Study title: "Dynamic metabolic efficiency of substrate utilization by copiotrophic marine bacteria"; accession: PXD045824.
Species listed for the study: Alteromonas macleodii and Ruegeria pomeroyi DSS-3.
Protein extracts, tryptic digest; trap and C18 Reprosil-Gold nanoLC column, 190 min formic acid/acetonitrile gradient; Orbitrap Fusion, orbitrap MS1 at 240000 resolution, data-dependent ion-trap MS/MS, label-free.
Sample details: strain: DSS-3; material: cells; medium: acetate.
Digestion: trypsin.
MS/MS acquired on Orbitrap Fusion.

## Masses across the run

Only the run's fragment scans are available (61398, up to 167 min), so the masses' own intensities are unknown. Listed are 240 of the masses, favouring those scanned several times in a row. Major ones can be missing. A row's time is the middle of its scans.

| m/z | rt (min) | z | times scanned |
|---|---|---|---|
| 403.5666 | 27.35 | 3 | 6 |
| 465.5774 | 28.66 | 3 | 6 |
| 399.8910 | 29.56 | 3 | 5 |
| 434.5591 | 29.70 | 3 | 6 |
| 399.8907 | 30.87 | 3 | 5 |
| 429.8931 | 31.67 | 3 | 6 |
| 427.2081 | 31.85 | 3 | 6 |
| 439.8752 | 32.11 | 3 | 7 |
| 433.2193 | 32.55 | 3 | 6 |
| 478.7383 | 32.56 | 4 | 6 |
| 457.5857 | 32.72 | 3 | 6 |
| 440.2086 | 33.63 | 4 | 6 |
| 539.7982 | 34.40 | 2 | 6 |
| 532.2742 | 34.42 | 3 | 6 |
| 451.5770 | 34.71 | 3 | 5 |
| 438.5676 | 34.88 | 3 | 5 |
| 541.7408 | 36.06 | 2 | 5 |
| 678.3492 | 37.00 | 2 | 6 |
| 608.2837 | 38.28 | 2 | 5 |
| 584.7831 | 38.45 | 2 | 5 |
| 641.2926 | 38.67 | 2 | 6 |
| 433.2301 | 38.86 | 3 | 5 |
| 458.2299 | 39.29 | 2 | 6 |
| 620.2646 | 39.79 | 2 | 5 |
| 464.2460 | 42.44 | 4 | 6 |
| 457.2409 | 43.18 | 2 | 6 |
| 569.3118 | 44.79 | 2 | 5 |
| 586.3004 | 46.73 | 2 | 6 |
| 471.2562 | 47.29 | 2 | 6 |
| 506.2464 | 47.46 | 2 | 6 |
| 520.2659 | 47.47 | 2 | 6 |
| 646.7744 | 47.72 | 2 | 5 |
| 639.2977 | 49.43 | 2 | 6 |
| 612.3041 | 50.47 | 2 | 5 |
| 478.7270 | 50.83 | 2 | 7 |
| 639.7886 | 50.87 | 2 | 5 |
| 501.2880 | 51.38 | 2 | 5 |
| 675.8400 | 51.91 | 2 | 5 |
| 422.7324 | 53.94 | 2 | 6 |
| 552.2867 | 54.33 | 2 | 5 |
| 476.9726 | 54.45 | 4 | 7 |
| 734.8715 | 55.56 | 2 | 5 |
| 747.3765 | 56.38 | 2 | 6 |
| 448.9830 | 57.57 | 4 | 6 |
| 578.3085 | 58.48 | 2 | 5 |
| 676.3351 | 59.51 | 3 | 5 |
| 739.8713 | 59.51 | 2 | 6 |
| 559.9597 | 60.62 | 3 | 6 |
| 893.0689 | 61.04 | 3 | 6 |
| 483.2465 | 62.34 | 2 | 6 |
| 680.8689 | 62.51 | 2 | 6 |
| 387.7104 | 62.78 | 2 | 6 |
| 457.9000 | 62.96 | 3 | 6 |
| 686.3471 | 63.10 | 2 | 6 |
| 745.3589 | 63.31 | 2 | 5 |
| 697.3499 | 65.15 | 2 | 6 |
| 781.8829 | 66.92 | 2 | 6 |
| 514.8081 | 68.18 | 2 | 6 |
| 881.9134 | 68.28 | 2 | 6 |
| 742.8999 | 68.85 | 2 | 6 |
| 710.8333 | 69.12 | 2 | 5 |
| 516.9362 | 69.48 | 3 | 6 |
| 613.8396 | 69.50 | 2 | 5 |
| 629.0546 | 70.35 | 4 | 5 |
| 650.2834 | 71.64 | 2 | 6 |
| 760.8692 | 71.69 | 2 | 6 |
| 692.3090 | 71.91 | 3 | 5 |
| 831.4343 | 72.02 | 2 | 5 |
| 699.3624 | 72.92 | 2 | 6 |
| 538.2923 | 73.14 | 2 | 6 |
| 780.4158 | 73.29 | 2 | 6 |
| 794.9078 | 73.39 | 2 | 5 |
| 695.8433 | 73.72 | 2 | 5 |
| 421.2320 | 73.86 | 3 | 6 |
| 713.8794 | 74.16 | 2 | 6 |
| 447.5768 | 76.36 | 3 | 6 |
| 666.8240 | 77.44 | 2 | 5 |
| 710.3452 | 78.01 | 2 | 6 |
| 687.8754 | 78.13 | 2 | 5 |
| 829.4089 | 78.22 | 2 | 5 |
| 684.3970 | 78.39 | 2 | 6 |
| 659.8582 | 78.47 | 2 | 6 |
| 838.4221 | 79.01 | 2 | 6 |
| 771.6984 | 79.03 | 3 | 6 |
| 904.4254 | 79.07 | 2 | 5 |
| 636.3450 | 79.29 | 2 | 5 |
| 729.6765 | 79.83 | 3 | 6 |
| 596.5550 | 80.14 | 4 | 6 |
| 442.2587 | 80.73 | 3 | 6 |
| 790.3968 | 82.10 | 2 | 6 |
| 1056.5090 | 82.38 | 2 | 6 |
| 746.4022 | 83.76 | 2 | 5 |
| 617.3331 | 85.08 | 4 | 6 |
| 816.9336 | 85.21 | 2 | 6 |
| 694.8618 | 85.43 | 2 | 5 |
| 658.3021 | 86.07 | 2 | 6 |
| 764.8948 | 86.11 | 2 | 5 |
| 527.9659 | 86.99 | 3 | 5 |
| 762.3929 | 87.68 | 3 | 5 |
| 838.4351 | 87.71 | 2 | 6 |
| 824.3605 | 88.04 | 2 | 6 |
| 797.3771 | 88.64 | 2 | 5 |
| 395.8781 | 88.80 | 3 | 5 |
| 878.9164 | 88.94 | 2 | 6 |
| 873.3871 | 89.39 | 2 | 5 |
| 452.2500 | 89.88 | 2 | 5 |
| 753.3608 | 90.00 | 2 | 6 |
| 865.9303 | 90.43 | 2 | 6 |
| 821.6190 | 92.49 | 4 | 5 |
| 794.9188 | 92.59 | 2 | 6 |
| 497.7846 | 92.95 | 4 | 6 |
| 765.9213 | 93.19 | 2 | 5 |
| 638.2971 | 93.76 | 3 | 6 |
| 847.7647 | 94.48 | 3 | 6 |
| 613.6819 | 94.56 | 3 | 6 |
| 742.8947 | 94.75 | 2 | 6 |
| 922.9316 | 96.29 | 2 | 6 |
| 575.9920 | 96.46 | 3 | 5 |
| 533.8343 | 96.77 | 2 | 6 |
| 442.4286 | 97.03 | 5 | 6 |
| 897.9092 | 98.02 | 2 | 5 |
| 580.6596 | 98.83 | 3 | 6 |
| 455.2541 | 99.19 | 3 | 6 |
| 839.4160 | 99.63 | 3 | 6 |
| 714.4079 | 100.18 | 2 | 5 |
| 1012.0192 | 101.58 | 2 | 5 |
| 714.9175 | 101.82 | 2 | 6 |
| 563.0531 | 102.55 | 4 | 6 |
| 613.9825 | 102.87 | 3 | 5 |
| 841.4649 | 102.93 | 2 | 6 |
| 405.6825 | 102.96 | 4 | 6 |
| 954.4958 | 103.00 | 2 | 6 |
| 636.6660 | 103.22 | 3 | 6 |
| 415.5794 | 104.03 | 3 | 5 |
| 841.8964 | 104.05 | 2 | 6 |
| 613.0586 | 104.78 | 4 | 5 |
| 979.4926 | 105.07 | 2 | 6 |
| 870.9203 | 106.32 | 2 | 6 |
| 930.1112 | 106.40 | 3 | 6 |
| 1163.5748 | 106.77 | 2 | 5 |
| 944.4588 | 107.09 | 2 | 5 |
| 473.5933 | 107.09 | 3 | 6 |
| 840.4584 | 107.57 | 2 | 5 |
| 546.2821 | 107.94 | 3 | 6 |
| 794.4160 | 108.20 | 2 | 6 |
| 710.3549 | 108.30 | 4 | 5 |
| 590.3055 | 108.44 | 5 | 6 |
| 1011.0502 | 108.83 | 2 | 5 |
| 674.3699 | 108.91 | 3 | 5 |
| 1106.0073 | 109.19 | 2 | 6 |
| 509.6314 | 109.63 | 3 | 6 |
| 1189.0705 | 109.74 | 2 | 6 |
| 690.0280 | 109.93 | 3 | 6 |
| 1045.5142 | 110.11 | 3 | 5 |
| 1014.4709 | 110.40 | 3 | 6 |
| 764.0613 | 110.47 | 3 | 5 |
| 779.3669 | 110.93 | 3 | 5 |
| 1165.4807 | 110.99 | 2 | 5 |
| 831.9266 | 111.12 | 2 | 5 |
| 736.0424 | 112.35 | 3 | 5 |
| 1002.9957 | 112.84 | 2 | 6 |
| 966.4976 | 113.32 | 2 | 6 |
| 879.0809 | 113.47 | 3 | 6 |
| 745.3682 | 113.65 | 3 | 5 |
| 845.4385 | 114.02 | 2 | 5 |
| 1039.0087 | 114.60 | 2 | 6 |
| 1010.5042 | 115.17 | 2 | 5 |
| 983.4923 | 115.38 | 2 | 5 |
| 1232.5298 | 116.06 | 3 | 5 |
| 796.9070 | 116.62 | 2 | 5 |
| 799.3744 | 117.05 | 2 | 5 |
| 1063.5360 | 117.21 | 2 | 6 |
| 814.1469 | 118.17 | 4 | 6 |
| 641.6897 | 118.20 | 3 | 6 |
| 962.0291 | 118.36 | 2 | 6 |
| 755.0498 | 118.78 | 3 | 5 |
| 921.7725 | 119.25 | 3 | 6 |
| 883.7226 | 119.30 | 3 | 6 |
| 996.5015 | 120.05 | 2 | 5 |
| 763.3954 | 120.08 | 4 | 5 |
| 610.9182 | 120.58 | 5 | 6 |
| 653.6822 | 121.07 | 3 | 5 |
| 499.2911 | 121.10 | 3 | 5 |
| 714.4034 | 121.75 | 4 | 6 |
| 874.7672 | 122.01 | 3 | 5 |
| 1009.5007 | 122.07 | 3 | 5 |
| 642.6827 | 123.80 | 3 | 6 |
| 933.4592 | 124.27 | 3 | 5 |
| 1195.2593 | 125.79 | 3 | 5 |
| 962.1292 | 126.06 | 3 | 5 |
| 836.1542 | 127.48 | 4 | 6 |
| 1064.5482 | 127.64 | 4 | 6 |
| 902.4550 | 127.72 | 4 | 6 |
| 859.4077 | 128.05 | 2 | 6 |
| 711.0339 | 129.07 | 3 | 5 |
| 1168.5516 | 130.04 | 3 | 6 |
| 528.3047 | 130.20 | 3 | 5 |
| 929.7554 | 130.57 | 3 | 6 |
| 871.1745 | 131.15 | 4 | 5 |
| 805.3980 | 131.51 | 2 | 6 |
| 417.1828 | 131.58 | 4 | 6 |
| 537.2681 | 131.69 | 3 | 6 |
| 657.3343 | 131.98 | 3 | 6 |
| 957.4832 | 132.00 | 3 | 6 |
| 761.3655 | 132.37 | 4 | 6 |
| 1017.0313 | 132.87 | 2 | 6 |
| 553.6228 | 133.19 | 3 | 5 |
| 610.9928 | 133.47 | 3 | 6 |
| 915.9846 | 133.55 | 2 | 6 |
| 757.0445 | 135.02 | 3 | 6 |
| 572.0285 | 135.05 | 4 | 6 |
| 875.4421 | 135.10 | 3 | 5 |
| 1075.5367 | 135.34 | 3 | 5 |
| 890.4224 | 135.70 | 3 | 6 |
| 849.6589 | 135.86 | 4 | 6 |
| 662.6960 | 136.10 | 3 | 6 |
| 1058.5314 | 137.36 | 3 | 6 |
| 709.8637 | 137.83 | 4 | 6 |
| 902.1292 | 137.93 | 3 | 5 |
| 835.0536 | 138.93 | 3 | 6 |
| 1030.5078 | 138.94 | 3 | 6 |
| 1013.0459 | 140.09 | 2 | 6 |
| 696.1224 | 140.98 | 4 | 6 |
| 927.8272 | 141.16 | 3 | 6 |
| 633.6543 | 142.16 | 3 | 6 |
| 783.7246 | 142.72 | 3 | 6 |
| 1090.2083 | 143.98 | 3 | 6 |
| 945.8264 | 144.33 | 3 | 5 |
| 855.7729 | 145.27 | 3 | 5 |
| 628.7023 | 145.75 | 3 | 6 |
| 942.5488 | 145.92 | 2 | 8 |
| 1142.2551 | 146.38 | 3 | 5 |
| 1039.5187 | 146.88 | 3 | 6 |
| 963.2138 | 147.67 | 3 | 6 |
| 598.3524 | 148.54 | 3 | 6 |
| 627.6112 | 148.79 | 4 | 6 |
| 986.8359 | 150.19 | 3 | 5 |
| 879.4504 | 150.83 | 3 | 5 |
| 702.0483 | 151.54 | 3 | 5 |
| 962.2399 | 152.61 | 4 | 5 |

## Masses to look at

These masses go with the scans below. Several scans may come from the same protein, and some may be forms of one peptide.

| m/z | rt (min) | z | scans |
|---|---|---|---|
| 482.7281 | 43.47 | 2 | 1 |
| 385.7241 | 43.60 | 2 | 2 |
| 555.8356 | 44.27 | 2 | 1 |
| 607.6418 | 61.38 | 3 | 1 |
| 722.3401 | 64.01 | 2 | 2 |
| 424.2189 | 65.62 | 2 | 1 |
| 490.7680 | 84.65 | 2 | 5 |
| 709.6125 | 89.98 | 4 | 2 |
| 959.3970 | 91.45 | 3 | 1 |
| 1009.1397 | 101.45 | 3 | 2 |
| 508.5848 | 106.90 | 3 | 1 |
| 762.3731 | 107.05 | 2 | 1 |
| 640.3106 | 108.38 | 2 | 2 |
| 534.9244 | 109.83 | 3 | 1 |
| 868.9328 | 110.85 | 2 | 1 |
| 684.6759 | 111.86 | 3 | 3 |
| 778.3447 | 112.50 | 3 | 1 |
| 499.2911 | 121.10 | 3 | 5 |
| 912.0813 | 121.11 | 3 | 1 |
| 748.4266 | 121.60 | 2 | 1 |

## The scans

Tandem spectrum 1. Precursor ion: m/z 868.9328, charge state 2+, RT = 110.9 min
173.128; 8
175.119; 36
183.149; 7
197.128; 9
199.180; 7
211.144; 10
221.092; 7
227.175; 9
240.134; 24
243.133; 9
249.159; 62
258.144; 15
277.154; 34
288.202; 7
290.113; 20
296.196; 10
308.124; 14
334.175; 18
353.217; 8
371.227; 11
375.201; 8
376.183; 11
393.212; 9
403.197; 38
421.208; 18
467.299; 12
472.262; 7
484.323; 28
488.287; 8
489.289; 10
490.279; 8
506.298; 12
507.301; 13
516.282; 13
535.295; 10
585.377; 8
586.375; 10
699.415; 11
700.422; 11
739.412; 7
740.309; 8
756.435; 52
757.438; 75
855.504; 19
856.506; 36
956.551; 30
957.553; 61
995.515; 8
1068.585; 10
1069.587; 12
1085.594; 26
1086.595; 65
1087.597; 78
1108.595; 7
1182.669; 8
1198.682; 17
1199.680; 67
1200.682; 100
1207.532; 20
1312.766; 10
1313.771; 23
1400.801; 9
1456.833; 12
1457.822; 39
Suggested sequence: no peptide assigned

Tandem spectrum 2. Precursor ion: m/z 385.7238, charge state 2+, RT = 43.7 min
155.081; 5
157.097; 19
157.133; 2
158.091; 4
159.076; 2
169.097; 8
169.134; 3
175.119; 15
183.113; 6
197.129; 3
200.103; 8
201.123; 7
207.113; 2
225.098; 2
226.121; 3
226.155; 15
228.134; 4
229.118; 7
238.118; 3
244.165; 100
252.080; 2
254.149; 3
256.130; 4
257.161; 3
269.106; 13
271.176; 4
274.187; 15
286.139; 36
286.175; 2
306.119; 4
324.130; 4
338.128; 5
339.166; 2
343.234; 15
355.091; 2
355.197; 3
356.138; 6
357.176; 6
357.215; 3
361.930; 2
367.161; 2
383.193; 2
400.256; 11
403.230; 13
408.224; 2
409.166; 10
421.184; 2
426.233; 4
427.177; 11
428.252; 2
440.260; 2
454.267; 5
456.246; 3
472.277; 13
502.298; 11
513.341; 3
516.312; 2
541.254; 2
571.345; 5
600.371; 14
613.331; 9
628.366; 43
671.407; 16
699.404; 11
Suggested sequence: AAGVEVPK
Match confidence: 0.99
Also possible: none
From: sn-glycerol-3-phosphate-binding periplasmic protein UgpB (ugpB, Q5LX31)
Peaks accounted for: y2+ at 244.165; y3+ at 343.234; y4+ at 472.277; y5+ at 571.345; y5++ at 286.175; y6+ at 628.366; y7+ at 699.404; b3+ at 200.103; y2-H2O+ at 226.155; y4-H2O+ at 454.267; int(AGV) at 228.134; int(GVE) at 286.139; int(AGVE) at 357.176

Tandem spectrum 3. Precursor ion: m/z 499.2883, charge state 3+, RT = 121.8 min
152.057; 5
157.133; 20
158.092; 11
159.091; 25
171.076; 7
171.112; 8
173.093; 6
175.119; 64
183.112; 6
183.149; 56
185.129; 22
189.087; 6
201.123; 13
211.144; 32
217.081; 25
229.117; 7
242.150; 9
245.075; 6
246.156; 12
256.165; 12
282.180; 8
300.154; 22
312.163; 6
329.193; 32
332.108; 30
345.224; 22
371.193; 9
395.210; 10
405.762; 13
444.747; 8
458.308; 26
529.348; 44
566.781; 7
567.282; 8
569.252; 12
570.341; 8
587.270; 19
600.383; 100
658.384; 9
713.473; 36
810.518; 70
Suggested sequence: TDDLAAVPLAALVAR
Match confidence: 0.99
Also possible: none
From: Beta-ketoadipyl-CoA thiolase (SPO0758, Q5LVE4)
Peaks accounted for: y1+ at 175.119; y2+ at 246.156; y3+ at 345.224; y4+ at 458.308; y5+ at 529.348; y6+ at 600.383; y7+ at 713.473; y8+ at 810.518; y8++ at 405.762; b2+ at 217.081; b3+ at 332.108; b6+ at 587.270; y1-NH3+ at 158.092; b6-H2O+ at 569.252; a2+ at 189.087; int(LA-CO) at 157.133; int(AV) at 171.112; int(PL-CO) at 183.149; int(LA) at 185.129; int(DL-CO) at 201.123; int(PL) at 211.144; int(DL) at 229.117; int(AAV) at 242.150; int(LAA) at 256.165; int(PLA) at 282.180; int(DLA) at 300.154; int(DLAA) at 371.193

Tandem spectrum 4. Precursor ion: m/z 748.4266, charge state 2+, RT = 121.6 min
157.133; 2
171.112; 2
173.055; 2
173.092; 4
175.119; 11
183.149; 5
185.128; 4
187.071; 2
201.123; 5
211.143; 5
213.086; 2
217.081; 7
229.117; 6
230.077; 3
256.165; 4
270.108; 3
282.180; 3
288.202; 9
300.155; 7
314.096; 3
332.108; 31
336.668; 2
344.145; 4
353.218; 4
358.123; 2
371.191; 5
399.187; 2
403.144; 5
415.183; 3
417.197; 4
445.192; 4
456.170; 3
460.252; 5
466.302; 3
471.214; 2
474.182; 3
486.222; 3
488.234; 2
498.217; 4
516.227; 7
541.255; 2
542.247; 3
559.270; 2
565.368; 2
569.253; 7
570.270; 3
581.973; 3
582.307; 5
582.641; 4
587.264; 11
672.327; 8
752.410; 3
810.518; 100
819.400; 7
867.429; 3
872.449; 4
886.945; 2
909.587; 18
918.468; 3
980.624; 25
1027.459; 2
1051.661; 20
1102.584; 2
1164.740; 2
The same neutral mass as scan 3, in a different charge state and at about the same time. The peaks in common include that scan's b2+, b3+, b6+, y1+ and y8+.
Suggested sequence: TDDLAAVPLAALVAR
Match confidence: 0.99
Also possible: none
From: Beta-ketoadipyl-CoA thiolase (SPO0758, Q5LVE4)
Peaks accounted for: y1+ at 175.119; y8+ at 810.518; y9+ at 909.587; y10+ at 980.624; y11+ at 1051.661; y12+ at 1164.740; b2+ at 217.081; b3+ at 332.108; b4+ at 445.192; b5+ at 516.227; b6+ at 587.264; b3-H2O+ at 314.096; b5-H2O+ at 498.217; b6-H2O+ at 569.253; a4+ at 417.197; a5+ at 488.234; a6+ at 559.270; int(LA-CO) at 157.133; int(AV) at 171.112; int(PL-CO) at 183.149; int(LA) at 185.128; int(DL-CO) at 201.123; int(PL) at 211.143; int(DL) at 229.117; int(LAA) at 256.165; int(PLA) at 282.180; int(DLA) at 300.155; int(DDL) at 344.145; int(PLAA) at 353.218; int(DLAA) at 371.191; int(DDLA) at 415.183; int(PLAAL) at 466.302; int(PLAALV) at 565.368

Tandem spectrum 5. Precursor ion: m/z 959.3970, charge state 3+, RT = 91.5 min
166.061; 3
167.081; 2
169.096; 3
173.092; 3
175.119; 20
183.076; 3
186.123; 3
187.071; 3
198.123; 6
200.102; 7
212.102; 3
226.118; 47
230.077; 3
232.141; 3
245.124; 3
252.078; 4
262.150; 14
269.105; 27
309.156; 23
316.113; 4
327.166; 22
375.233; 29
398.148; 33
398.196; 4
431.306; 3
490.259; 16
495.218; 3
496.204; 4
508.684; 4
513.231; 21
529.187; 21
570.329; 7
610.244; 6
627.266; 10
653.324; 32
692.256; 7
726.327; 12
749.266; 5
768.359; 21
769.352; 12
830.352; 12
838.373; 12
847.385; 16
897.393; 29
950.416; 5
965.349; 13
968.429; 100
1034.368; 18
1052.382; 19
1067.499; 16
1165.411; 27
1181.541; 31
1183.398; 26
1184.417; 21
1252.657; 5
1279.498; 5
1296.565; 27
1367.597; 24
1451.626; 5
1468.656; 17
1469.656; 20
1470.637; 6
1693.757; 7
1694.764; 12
Suggested sequence: MHEMYGTDSMPQTADNVAEDYDISR
Match confidence: 0.99
Also possible: none
From: Beta-ketoadipyl-CoA thiolase (SPO0758, Q5LVE4)
Peaks accounted for: y1+ at 175.119; y2+ at 262.150; y3+ at 375.233; y4+ at 490.259; y5+ at 653.324; y5++ at 327.166; y6+ at 768.359; y7+ at 897.393; y8+ at 968.429; y9+ at 1067.499; y10+ at 1181.541; y11+ at 1296.565; y12+ at 1367.597; y13+ at 1468.656; y15+ at 1693.757; y15++ at 847.385; b2+ at 269.105; b3+ at 398.148; b4+ at 529.187; b5+ at 692.256; b6+ at 749.266; b8+ at 965.349; b9+ at 1052.382; y2-NH3+ at 245.124; y8-H2O+ at 950.416; y13-NH3+ at 1451.626; y13-NH3++ at 726.327; y15-H2O++ at 838.373; b9-H2O+ at 1034.368; b10-H2O+ at 1165.411; int(TA) at 173.092; int(AD) at 187.071; int(PQ-CO) at 198.123; int(PQ) at 226.118; int(DN) at 230.077; int(AED) at 316.113; int(PQTAD) at 513.231; y13+ isotope at 1469.656; y15+ isotope at 1694.764

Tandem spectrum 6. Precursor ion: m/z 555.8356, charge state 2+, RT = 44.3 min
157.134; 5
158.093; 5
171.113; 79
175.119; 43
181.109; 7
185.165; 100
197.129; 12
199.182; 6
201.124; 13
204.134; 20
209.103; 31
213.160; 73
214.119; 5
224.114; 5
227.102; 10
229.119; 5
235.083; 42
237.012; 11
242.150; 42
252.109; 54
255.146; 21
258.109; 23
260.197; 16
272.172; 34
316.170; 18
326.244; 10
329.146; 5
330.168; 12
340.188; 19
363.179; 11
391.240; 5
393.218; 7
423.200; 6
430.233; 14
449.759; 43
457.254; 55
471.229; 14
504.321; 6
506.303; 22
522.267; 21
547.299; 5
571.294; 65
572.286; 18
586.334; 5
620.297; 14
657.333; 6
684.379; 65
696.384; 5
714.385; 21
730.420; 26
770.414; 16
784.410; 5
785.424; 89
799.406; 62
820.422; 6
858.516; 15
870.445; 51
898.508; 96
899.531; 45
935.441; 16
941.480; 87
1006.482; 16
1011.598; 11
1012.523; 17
Suggested sequence: VLLAQRPEGK
Match confidence: 0.99
Also possible: none
From: 8-oxo-dGTP diphosphatase (mutT, Q5LWL5)
Peaks accounted for: y2+ at 204.134; y4+ at 430.233; y5+ at 586.334; y6+ at 714.385; y7+ at 785.424; y7++ at 393.218; y8+ at 898.508; y8++ at 449.759; y9+ at 1011.598; y9++ at 506.303; b2+ at 213.160; b3+ at 326.244; y6-H2O+ at 696.384; a2+ at 185.165
Probably mixed in: VAAADLNGQPR (2+), giving b2+ at 171.113; y1+ at 175.119; b3+ at 242.150; y2+ at 272.172; y4+ at 457.254; y5+ at 571.294; y6+ at 684.379; y7+ at 799.406; y8+ at 870.445; y9+ at 941.480; y10+ at 1012.523

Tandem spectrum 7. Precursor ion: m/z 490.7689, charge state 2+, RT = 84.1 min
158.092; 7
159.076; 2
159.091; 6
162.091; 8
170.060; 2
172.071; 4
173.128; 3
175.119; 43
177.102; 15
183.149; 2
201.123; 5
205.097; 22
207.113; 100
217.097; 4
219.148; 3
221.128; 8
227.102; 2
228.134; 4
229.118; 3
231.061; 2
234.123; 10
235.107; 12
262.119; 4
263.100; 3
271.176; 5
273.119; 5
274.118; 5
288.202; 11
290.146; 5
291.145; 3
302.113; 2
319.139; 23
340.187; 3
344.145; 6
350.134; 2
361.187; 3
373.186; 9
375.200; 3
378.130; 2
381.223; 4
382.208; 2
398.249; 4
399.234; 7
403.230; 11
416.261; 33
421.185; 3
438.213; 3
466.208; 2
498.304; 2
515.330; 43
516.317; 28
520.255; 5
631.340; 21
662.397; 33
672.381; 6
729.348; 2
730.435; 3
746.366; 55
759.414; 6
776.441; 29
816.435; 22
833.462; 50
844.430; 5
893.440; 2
Suggested sequence: FGNFVQIR
Match confidence: 0.99
Also possible: none
From: sn-glycerol-3-phosphate-binding periplasmic protein UgpB (ugpB, Q5LX31)
Peaks accounted for: y1+ at 175.119; y2+ at 288.202; y3+ at 416.261; y4+ at 515.330; y5+ at 662.397; y6+ at 776.441; y7+ at 833.462; b2+ at 205.097; b3+ at 319.139; b4+ at 466.208; y1-NH3+ at 158.092; y2-NH3+ at 271.176; y3-H2O+ at 398.249; y3-NH3+ at 399.234; y4-NH3+ at 498.304; y6-NH3+ at 759.414; y7-NH3+ at 816.435; b3-NH3+ at 302.113; a2+ at 177.102; a3+ at 291.145; a4+ at 438.213; int(GN) at 172.071; int(VQ) at 228.134; int(NF-CO) at 234.123; int(NF) at 262.119; int(NFV) at 361.187; int(FVQ) at 375.200
Probably mixed in: SFDDLIDR (2+), giving b2+ at 235.107; y2+ at 290.146; b3+ at 350.134; y3+ at 403.230; y4+ at 516.317; y5+ at 631.340; y6+ at 746.366; y7+ at 893.440

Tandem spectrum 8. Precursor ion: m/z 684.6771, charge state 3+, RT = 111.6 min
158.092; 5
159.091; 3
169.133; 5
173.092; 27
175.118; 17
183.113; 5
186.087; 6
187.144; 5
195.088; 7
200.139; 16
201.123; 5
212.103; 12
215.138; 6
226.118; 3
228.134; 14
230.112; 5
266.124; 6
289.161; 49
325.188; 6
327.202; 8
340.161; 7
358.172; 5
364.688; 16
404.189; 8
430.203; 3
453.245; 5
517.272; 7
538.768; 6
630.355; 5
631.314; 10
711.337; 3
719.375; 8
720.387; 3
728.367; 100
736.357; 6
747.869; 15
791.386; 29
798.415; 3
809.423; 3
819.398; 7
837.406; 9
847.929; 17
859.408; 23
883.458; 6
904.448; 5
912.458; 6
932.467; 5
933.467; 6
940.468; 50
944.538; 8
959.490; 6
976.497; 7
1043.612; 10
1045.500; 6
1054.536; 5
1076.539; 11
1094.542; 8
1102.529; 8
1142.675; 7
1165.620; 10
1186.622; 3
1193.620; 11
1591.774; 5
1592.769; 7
Suggested sequence: no reliable match

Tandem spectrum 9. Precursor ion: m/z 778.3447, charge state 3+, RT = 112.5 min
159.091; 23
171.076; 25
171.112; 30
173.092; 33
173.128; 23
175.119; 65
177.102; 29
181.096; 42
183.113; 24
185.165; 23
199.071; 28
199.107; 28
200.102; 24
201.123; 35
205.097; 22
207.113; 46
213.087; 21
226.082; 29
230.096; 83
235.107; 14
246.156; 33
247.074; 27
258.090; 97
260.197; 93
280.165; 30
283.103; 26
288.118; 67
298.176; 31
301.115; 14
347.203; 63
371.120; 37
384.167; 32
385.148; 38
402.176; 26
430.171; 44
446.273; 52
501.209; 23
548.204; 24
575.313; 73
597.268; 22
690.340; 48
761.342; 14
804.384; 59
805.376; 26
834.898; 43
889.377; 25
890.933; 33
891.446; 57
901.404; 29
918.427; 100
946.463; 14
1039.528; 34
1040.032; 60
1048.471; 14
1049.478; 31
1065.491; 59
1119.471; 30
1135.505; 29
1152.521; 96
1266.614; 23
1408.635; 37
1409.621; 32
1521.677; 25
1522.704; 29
Suggested sequence: ENGFAGFDTELSFNNDEVTAR
Match confidence: 0.99
Also possible: none
From: sn-glycerol-3-phosphate-binding periplasmic protein UgpB (ugpB, Q5LX31)
Peaks accounted for: y1+ at 175.119; y2+ at 246.156; y3+ at 347.203; y4+ at 446.273; y5+ at 575.313; y6+ at 690.340; y7+ at 804.384; y8+ at 918.427; y9+ at 1065.491; y10+ at 1152.521; b3+ at 301.115; y8-NH3+ at 901.404; y9-NH3+ at 1048.471; y10-NH3+ at 1135.505; b2-H2O+ at 226.082; b3-H2O+ at 283.103; b4-H2O+ at 430.171; b5-H2O+ at 501.209

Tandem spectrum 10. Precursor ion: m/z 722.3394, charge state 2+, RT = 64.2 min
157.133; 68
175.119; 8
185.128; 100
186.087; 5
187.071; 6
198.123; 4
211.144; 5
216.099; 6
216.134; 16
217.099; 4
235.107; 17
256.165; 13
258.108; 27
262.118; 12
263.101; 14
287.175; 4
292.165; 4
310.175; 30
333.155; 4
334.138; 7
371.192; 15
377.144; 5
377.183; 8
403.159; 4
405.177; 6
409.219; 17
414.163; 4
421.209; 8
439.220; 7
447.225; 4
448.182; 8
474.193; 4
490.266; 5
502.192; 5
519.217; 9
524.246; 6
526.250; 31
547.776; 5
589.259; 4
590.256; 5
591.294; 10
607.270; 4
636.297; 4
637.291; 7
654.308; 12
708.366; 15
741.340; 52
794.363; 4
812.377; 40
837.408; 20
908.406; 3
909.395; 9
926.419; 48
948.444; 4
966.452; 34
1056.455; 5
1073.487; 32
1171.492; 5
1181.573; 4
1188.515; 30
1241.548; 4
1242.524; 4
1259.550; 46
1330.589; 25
Suggested sequence: IAADFNASQSEYK
Match confidence: 0.99
Also possible: none
From: sn-glycerol-3-phosphate-binding periplasmic protein UgpB (ugpB, Q5LX31)
Peaks accounted for: y2+ at 310.175; y3+ at 439.220; y4+ at 526.250; y5+ at 654.308; y6+ at 741.340; y7+ at 812.377; y8+ at 926.419; y9+ at 1073.487; y10+ at 1188.515; y11+ at 1259.550; y12+ at 1330.589; b2+ at 185.128; b3+ at 256.165; b4+ at 371.192; y2-H2O+ at 292.165; y3-H2O+ at 421.209; y5-H2O+ at 636.297; y7-H2O+ at 794.363; y8-H2O+ at 908.406; y8-NH3+ at 909.395; y9-NH3+ at 1056.455; y10-NH3+ at 1171.492; y11-H2O+ at 1241.548; y11-NH3+ at 1242.524; a2+ at 157.133; int(NA) at 186.087; int(AD) at 187.071; int(SQ) at 216.099; int(DF-CO) at 235.107; int(AAD) at 258.108; int(FN) at 262.118; int(DF) at 263.101; int(FNA) at 333.155; int(ADF) at 334.138; int(DFN) at 377.144; int(AADF) at 405.177; int(ADFN) at 448.182

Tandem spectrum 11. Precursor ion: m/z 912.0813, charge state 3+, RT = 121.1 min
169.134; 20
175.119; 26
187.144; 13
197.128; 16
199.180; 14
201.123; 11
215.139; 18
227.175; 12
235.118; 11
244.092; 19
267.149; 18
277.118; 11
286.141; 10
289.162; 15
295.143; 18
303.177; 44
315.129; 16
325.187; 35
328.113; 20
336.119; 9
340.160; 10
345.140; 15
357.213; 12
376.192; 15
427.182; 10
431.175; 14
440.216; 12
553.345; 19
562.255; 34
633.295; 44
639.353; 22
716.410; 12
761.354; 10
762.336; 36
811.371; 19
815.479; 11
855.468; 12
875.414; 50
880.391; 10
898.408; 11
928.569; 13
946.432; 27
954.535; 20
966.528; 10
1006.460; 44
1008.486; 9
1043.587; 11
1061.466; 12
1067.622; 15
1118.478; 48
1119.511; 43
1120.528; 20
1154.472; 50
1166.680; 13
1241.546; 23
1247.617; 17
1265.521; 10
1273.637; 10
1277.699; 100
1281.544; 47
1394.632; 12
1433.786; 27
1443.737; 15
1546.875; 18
Suggested sequence: NPQVDWASLDDVIYGDANQAGESNR
Match confidence: 0.99
Also possible: none
From: Beta-ketoadipyl-CoA thiolase (SPO0758, Q5LVE4)
Peaks accounted for: y1+ at 175.119; y2+ at 289.162; y3+ at 376.192; y5+ at 562.255; y6+ at 633.295; y7+ at 761.354; y9+ at 946.432; y10+ at 1061.466; y11+ at 1118.478; y12+ at 1281.544; y13+ at 1394.632; b3+ at 340.160; b7+ at 811.371; b8+ at 898.408; b11+ at 1241.546; b8-H2O+ at 880.391; int(GDA) at 244.092; int(PQV) at 325.187; int(YGD) at 336.119; int(AGES) at 345.140; int(SLDD) at 431.175; int(PQVD) at 440.216

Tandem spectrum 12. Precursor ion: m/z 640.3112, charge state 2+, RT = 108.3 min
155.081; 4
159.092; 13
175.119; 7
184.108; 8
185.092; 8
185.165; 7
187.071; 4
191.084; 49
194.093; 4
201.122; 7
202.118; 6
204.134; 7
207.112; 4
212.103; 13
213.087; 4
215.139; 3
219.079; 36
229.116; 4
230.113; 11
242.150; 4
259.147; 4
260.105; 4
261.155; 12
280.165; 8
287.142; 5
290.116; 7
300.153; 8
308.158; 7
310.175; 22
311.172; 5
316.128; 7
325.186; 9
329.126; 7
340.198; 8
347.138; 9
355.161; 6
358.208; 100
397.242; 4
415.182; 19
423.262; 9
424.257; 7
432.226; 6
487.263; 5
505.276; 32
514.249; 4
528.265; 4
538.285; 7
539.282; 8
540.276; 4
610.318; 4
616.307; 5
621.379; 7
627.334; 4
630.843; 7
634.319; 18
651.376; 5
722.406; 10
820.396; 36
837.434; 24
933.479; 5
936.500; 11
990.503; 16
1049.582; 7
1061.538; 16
Suggested sequence: SMAGLWEFPGGK
Match confidence: 0.99
Also possible: none
From: 8-oxo-dGTP diphosphatase (mutT, Q5LWL5)
Peaks accounted for: y2+ at 204.134; y3+ at 261.155; y4+ at 358.208; y5+ at 505.276; y6+ at 634.319; y7+ at 820.396; y8+ at 933.479; y9+ at 990.503; y10+ at 1061.538; b2+ at 219.079; b3+ at 290.116; b4+ at 347.138; y4-H2O+ at 340.198; y6-H2O+ at 616.307; b4-H2O+ at 329.126; a2+ at 191.084; int(PG) at 155.081; int(PGG) at 212.103; int(AGL) at 242.150; int(MAG) at 260.105; int(WE) at 316.128; imm W at 159.092
Probably mixed in: QTLVDALDIYK (2+), giving b2+ at 230.113; y2+ at 310.175; y3+ at 423.262; y4+ at 538.285; y6+ at 722.406; y7+ at 837.434; y8+ at 936.500; y9+ at 1049.582

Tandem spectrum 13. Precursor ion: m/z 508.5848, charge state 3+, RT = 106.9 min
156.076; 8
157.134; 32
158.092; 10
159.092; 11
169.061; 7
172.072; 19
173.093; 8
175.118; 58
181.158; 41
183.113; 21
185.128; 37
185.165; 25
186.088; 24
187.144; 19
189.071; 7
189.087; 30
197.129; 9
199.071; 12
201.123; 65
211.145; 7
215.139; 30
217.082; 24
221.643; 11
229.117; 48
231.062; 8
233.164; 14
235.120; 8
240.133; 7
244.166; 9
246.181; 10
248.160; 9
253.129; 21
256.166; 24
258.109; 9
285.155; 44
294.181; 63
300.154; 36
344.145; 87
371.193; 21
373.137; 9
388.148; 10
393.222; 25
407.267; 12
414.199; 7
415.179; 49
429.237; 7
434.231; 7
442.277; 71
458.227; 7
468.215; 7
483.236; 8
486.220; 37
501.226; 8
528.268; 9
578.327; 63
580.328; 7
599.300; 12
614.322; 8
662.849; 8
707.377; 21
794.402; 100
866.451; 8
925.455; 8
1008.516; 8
Suggested sequence: LDDIAAMSEGNLFK
Match confidence: 0.99
Also possible: none
From: sn-glycerol-3-phosphate-binding periplasmic protein UgpB (ugpB, Q5LX31)
Peaks accounted for: y2+ at 294.181; y3+ at 407.267; y5+ at 578.327; y6+ at 707.377; y7+ at 794.402; y8+ at 925.455; b2+ at 229.117; b3+ at 344.145; b5+ at 528.268; b6+ at 599.300; a2+ at 201.123; int(IAA) at 256.166; int(GNL) at 285.155; int(DIA) at 300.154; int(DIAA) at 371.193; int(SEGN) at 388.148; int(EGNL) at 414.199; int(DDIA) at 415.179

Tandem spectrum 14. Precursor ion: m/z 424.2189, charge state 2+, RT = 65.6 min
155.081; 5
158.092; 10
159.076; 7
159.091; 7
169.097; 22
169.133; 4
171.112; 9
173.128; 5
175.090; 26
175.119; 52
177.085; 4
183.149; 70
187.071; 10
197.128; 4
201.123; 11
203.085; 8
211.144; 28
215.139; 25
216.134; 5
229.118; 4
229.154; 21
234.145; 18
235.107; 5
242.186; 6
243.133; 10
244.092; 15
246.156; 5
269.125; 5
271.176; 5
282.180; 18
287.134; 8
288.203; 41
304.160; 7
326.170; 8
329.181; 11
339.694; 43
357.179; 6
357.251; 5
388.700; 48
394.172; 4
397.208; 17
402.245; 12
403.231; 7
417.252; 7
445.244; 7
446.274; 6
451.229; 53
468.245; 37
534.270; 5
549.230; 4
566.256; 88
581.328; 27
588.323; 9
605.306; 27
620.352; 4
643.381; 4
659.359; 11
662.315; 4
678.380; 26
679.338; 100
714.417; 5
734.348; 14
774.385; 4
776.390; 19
Suggested sequence: APLDFER
Match confidence: 0.99
Also possible: none
From: Uncharacterized protein (SPO3221, Q5LNI3)
Peaks accounted for: y1+ at 175.119; y2+ at 304.160; y3+ at 451.229; y4+ at 566.256; y5+ at 679.338; y6+ at 776.390; y6++ at 388.700; b2+ at 169.097; b3+ at 282.180; b4+ at 397.208; y1-NH3+ at 158.092; y2-NH3+ at 287.134; y4-NH3+ at 549.230; y5-NH3+ at 662.315; int(PL-CO) at 183.149; int(LD-CO) at 201.123; int(PL) at 211.144; int(LD) at 229.118; int(PLD) at 326.170

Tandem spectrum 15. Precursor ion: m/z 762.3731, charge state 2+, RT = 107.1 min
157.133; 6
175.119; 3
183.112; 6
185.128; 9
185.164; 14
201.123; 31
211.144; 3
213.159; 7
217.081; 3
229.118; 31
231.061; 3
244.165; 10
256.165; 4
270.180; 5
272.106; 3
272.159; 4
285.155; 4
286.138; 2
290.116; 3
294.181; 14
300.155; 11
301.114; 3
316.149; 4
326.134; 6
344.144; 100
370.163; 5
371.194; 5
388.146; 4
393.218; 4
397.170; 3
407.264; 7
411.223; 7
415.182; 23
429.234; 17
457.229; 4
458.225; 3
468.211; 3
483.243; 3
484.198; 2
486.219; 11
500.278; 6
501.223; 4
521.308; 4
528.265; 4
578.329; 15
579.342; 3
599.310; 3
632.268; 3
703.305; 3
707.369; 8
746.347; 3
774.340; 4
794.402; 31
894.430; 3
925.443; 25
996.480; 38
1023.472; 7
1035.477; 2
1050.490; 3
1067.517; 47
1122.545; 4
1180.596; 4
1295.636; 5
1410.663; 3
The same neutral mass as scan 13, in a different charge state and at about the same time. The peaks in common include that scan's b3+, b5+, y2+, y3+, y5+, y6+, y7+ and y8+.
Suggested sequence: LDDIAAMSEGNLFK
Match confidence: 0.99
Also possible: none
From: sn-glycerol-3-phosphate-binding periplasmic protein UgpB (ugpB, Q5LX31)
Peaks accounted for: y2+ at 294.181; y3+ at 407.264; y4+ at 521.308; y5+ at 578.329; y6+ at 707.369; y7+ at 794.402; y8+ at 925.443; y9+ at 996.480; y10+ at 1067.517; y11+ at 1180.596; y12+ at 1295.636; y13+ at 1410.663; b2+ at 229.118; b3+ at 344.144; b4+ at 457.229; b5+ at 528.265; y10-NH3+ at 1050.490; b3-H2O+ at 326.134; a2+ at 201.123; a3+ at 316.149; a4+ at 429.234; int(IA-CO) at 157.133; int(IA) at 185.128; int(SE) at 217.081; int(DD) at 231.061; int(IAA) at 256.165; int(GNL) at 285.155; int(DIA) at 300.155; int(EGN) at 301.114; int(DIAA) at 371.194; int(SEGN) at 388.146; int(DDIA) at 415.182
Probably mixed in: GMTLVEVSEADFAR (2+), giving y1+ at 175.119; b3+ at 290.116; y8+ at 894.430; y9+ at 1023.472; y10+ at 1122.545

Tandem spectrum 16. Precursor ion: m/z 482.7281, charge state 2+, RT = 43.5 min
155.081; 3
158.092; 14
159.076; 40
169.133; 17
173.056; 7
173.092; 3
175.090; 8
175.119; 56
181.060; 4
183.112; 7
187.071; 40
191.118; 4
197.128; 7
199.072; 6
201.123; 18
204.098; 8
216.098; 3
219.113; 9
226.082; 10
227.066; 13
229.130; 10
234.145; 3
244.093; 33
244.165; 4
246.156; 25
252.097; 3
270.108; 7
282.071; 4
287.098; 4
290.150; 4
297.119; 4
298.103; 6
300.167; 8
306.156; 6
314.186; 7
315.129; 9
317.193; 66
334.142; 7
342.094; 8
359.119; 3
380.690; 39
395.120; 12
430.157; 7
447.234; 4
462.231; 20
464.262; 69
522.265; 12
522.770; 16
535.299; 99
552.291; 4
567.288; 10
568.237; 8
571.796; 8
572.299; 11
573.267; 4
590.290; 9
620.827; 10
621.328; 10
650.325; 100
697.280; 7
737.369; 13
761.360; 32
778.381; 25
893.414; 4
Suggested sequence: ADQDAFAAR
Match confidence: 0.99
Also possible: none
From: Beta-ketoadipyl-CoA thiolase (SPO0758, Q5LVE4)
Peaks accounted for: y1+ at 175.119; y2+ at 246.156; y3+ at 317.193; y4+ at 464.262; y5+ at 535.299; y6+ at 650.325; y7+ at 778.381; y8+ at 893.414; b2+ at 187.071; b3+ at 315.129; b4+ at 430.157; y1-NH3+ at 158.092; y2-NH3+ at 229.130; y3-NH3+ at 300.167; y4-NH3+ at 447.234; y7-NH3+ at 761.360; y7-H2O++ at 380.690; b3-H2O+ at 297.119; b3-NH3+ at 298.103; a2+ at 159.076; int(AF-CO) at 191.118; int(DQ-CO) at 216.098; int(AF) at 219.113; int(DQ) at 244.093; int(AFA) at 290.150; int(DAF) at 334.142; int(DQD) at 359.119

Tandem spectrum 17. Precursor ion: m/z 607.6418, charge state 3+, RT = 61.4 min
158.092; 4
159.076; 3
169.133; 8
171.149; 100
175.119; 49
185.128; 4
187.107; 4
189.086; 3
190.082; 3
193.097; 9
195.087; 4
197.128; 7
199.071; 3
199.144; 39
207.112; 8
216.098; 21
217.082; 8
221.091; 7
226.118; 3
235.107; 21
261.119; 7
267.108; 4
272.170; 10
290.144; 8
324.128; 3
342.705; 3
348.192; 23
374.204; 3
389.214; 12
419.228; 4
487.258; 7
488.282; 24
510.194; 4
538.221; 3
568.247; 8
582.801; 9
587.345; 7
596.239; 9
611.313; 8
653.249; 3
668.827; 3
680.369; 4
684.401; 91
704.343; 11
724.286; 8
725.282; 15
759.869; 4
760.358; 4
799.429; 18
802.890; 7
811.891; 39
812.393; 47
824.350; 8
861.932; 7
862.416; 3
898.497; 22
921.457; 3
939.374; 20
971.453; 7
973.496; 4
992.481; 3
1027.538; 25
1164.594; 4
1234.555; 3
Suggested sequence: VVSQADGHEVDPVVVDR
Match confidence: 0.99
Also possible: none
From: Transcriptional regulator, putative (SPO3645, Q5LMB8)
Peaks accounted for: y1+ at 175.119; y2+ at 290.144; y3+ at 389.214; y4+ at 488.282; y5+ at 587.345; y6+ at 684.401; y6++ at 342.705; y7+ at 799.429; y8+ at 898.497; y9+ at 1027.538; y10+ at 1164.594; y10++ at 582.801; y11++ at 611.313; y12++ at 668.827; y13++ at 704.343; y15++ at 811.891; b2+ at 199.144; b12+ at 1234.555; y1-NH3+ at 158.092; y14-NH3++ at 759.869; y15-H2O++ at 802.890; a2+ at 171.149; int(PV-CO) at 169.133; int(VS) at 187.107; int(GH) at 195.087; int(PV) at 197.128; int(SQ) at 216.098; int(HE) at 267.108; int(GHE) at 324.128; y15++ isotope at 812.393

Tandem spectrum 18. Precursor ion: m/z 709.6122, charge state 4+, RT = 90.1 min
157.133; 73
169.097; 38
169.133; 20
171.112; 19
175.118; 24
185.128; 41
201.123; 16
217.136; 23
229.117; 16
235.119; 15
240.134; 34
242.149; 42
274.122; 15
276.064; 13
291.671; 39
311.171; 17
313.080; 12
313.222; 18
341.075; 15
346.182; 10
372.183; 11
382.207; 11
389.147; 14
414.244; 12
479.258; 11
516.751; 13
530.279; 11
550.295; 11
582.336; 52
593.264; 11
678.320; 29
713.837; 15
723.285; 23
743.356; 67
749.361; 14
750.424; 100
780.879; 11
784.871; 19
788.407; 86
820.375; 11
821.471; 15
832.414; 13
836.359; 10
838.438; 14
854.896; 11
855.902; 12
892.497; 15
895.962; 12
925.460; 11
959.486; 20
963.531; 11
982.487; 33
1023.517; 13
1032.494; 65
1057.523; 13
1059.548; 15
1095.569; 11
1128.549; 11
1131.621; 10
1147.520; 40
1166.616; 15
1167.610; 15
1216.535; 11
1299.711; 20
Suggested sequence: ALGVADDAPHVNPNGGAIAIGHPLGMSGAR
Match confidence: 0.90
Also possible: none
From: Beta-ketoadipyl-CoA thiolase (SPO0758, Q5LVE4)
Peaks accounted for: y1+ at 175.118; y7++ at 346.182; y8+ at 788.407; y9+ at 925.460; y10+ at 982.487; y11+ at 1095.569; y12+ at 1166.616; y18++ at 838.438; y26+++ at 832.414; b2+ at 185.128; b3+ at 242.149; b16++ at 743.356; a2+ at 157.133; int(VNP) at 311.171; y12+ isotope at 1167.610

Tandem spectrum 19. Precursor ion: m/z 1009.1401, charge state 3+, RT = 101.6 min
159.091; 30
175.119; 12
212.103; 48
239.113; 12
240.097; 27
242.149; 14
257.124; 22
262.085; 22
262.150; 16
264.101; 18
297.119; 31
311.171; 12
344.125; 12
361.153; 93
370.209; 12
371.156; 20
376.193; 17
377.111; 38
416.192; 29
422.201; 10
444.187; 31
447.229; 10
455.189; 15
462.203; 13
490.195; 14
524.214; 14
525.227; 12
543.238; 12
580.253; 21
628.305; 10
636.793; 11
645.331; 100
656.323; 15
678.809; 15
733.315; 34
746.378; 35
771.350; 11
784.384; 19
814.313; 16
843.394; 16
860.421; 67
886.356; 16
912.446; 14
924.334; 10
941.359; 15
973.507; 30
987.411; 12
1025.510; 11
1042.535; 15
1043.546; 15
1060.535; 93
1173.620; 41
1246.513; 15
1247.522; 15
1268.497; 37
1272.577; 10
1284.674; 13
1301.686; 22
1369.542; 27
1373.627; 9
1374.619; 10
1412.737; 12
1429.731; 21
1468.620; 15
Suggested sequence: EQGFYDSNPGTDTAIQQLSLNTPTANSR
Match confidence: 0.99
Also possible: none
From: sn-glycerol-3-phosphate-binding periplasmic protein UgpB (ugpB, Q5LX31)
Peaks accounted for: y1+ at 175.119; y2+ at 262.150; y3+ at 376.193; y4+ at 447.229; y6+ at 645.331; y7+ at 746.378; y8+ at 860.421; y9+ at 973.507; y10+ at 1060.535; y11+ at 1173.620; y12+ at 1301.686; y13+ at 1429.731; b4+ at 462.203; b8+ at 941.359; y6-NH3+ at 628.305; y8-NH3+ at 843.394; y8-NH3++ at 422.201; y10-H2O+ at 1042.535; b2-H2O+ at 240.097; b3-H2O+ at 297.119; b4-H2O+ at 444.187; b8-NH3+ at 924.334; int(NP) at 212.103; int(IQ) at 242.149; int(QQ) at 257.124; int(IQQ) at 370.209; int(PGTD) at 371.156; int(PGTDTA) at 543.238; y10-H2O+ isotope at 1043.546

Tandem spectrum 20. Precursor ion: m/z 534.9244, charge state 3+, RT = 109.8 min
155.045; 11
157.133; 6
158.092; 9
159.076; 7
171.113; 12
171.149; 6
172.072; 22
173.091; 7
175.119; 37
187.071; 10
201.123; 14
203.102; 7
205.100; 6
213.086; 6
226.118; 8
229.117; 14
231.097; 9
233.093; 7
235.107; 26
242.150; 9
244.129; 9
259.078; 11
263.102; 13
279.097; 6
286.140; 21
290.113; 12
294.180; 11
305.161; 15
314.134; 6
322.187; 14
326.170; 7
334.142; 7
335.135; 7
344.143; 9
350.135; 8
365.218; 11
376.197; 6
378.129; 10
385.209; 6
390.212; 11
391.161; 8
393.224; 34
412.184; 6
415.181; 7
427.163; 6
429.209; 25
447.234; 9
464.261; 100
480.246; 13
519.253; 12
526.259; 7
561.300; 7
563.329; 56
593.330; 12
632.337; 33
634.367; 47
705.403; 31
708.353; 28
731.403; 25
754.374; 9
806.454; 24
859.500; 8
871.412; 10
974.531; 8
Suggested sequence: GNYTETMTAAVAAFR
Match confidence: 0.99
Also possible: none
From: sn-glycerol-3-phosphate-binding periplasmic protein UgpB (ugpB, Q5LX31)
Peaks accounted for: y1+ at 175.119; y2+ at 322.187; y3+ at 393.224; y4+ at 464.261; y5+ at 563.329; y6+ at 634.367; y7+ at 705.403; y8+ at 806.454; b2+ at 172.072; b3+ at 335.135; y1-NH3+ at 158.092; y2-NH3+ at 305.161; y3-NH3+ at 376.197; y4-NH3+ at 447.234; b2-NH3+ at 155.045; int(AV) at 171.113; int(TA) at 173.091; int(TE-CO) at 203.102; int(TM-CO) at 205.100; int(TE-H2O) at 213.086; int(TAA-H2O) at 226.118; int(TE) at 231.097; int(TM) at 233.093; int(AAV) at 242.150; int(TAA) at 244.129; int(TMT) at 334.142
Probably mixed in: KNDAPLDFDFDKVLEQSR (4+), giving y3+ at 390.212; b4+ at 429.209; y4+ at 519.253; b5+ at 526.259; y5+ at 632.337; y6+ at 731.403; b7+ at 754.374; y7+ at 859.500; y8+ at 974.531

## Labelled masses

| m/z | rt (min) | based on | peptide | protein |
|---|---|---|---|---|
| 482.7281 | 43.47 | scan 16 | ADQDAFAAR | Beta-ketoadipyl-CoA thiolase (Q5LVE4) |
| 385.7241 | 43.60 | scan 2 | AAGVEVPK | ugpB |
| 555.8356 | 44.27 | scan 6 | VLLAQRPEGK | mutT |
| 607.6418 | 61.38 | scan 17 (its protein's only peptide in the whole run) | VVSQADGHEVDPVVVDR | Transcriptional regulator, putative (Q5LMB8) (rests on one peptide) |
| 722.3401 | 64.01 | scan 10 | IAADFNASQSEYK | ugpB |
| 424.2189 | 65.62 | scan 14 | APLDFER | Uncharacterized protein (Q5LNI3) |
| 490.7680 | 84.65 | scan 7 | FGNFVQIR | ugpB |
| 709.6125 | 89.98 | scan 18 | ALGVADDAPHVNPNGGAIAIGHPLGMSGAR | Beta-ketoadipyl-CoA thiolase (Q5LVE4) |
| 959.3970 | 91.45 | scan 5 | MHEMYGTDSMPQTADNVAEDYDISR | Beta-ketoadipyl-CoA thiolase (Q5LVE4) |
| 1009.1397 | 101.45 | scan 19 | EQGFYDSNPGTDTAIQQLSLNTPTANSR | ugpB |
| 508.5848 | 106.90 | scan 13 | LDDIAAMSEGNLFK | ugpB |
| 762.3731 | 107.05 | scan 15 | LDDIAAMSEGNLFK | ugpB |
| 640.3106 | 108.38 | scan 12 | SMAGLWEFPGGK | mutT |
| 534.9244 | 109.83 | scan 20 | GNYTETMTAAVAAFR | ugpB |
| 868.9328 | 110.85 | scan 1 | not assigned | - |
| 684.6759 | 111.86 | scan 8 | not assigned | - |
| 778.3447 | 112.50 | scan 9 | ENGFAGFDTELSFNNDEVTAR | ugpB |
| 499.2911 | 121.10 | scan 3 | TDDLAAVPLAALVAR | Beta-ketoadipyl-CoA thiolase (Q5LVE4) |
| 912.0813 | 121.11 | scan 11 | NPQVDWASLDDVIYGDANQAGESNR | Beta-ketoadipyl-CoA thiolase (Q5LVE4) |
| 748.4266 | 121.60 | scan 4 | TDDLAAVPLAALVAR | Beta-ketoadipyl-CoA thiolase (Q5LVE4) |

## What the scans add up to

- Scans 2, 7, 9, 10, 13, 15, 19 and 20: 7 peptides of sn-glycerol-3-phosphate-binding periplasmic protein UgpB (ugpB, Q5LX31). These scans cover residues 71-83, 90-104, 184-191, 237-271, 383-410 and 414-421 of its 461 residues.
- Scans 3, 4, 5, 11, 16 and 18: 5 peptides of Beta-ketoadipyl-CoA thiolase (SPO0758, Q5LVE4). These scans cover residues 25-64, 153-186 and 335-364 of its 400 residues.
- Scans 6 and 12: 2 peptides of 8-oxo-dGTP diphosphatase (mutT, Q5LWL5). These scans cover residues 18-39 of its 132 residues.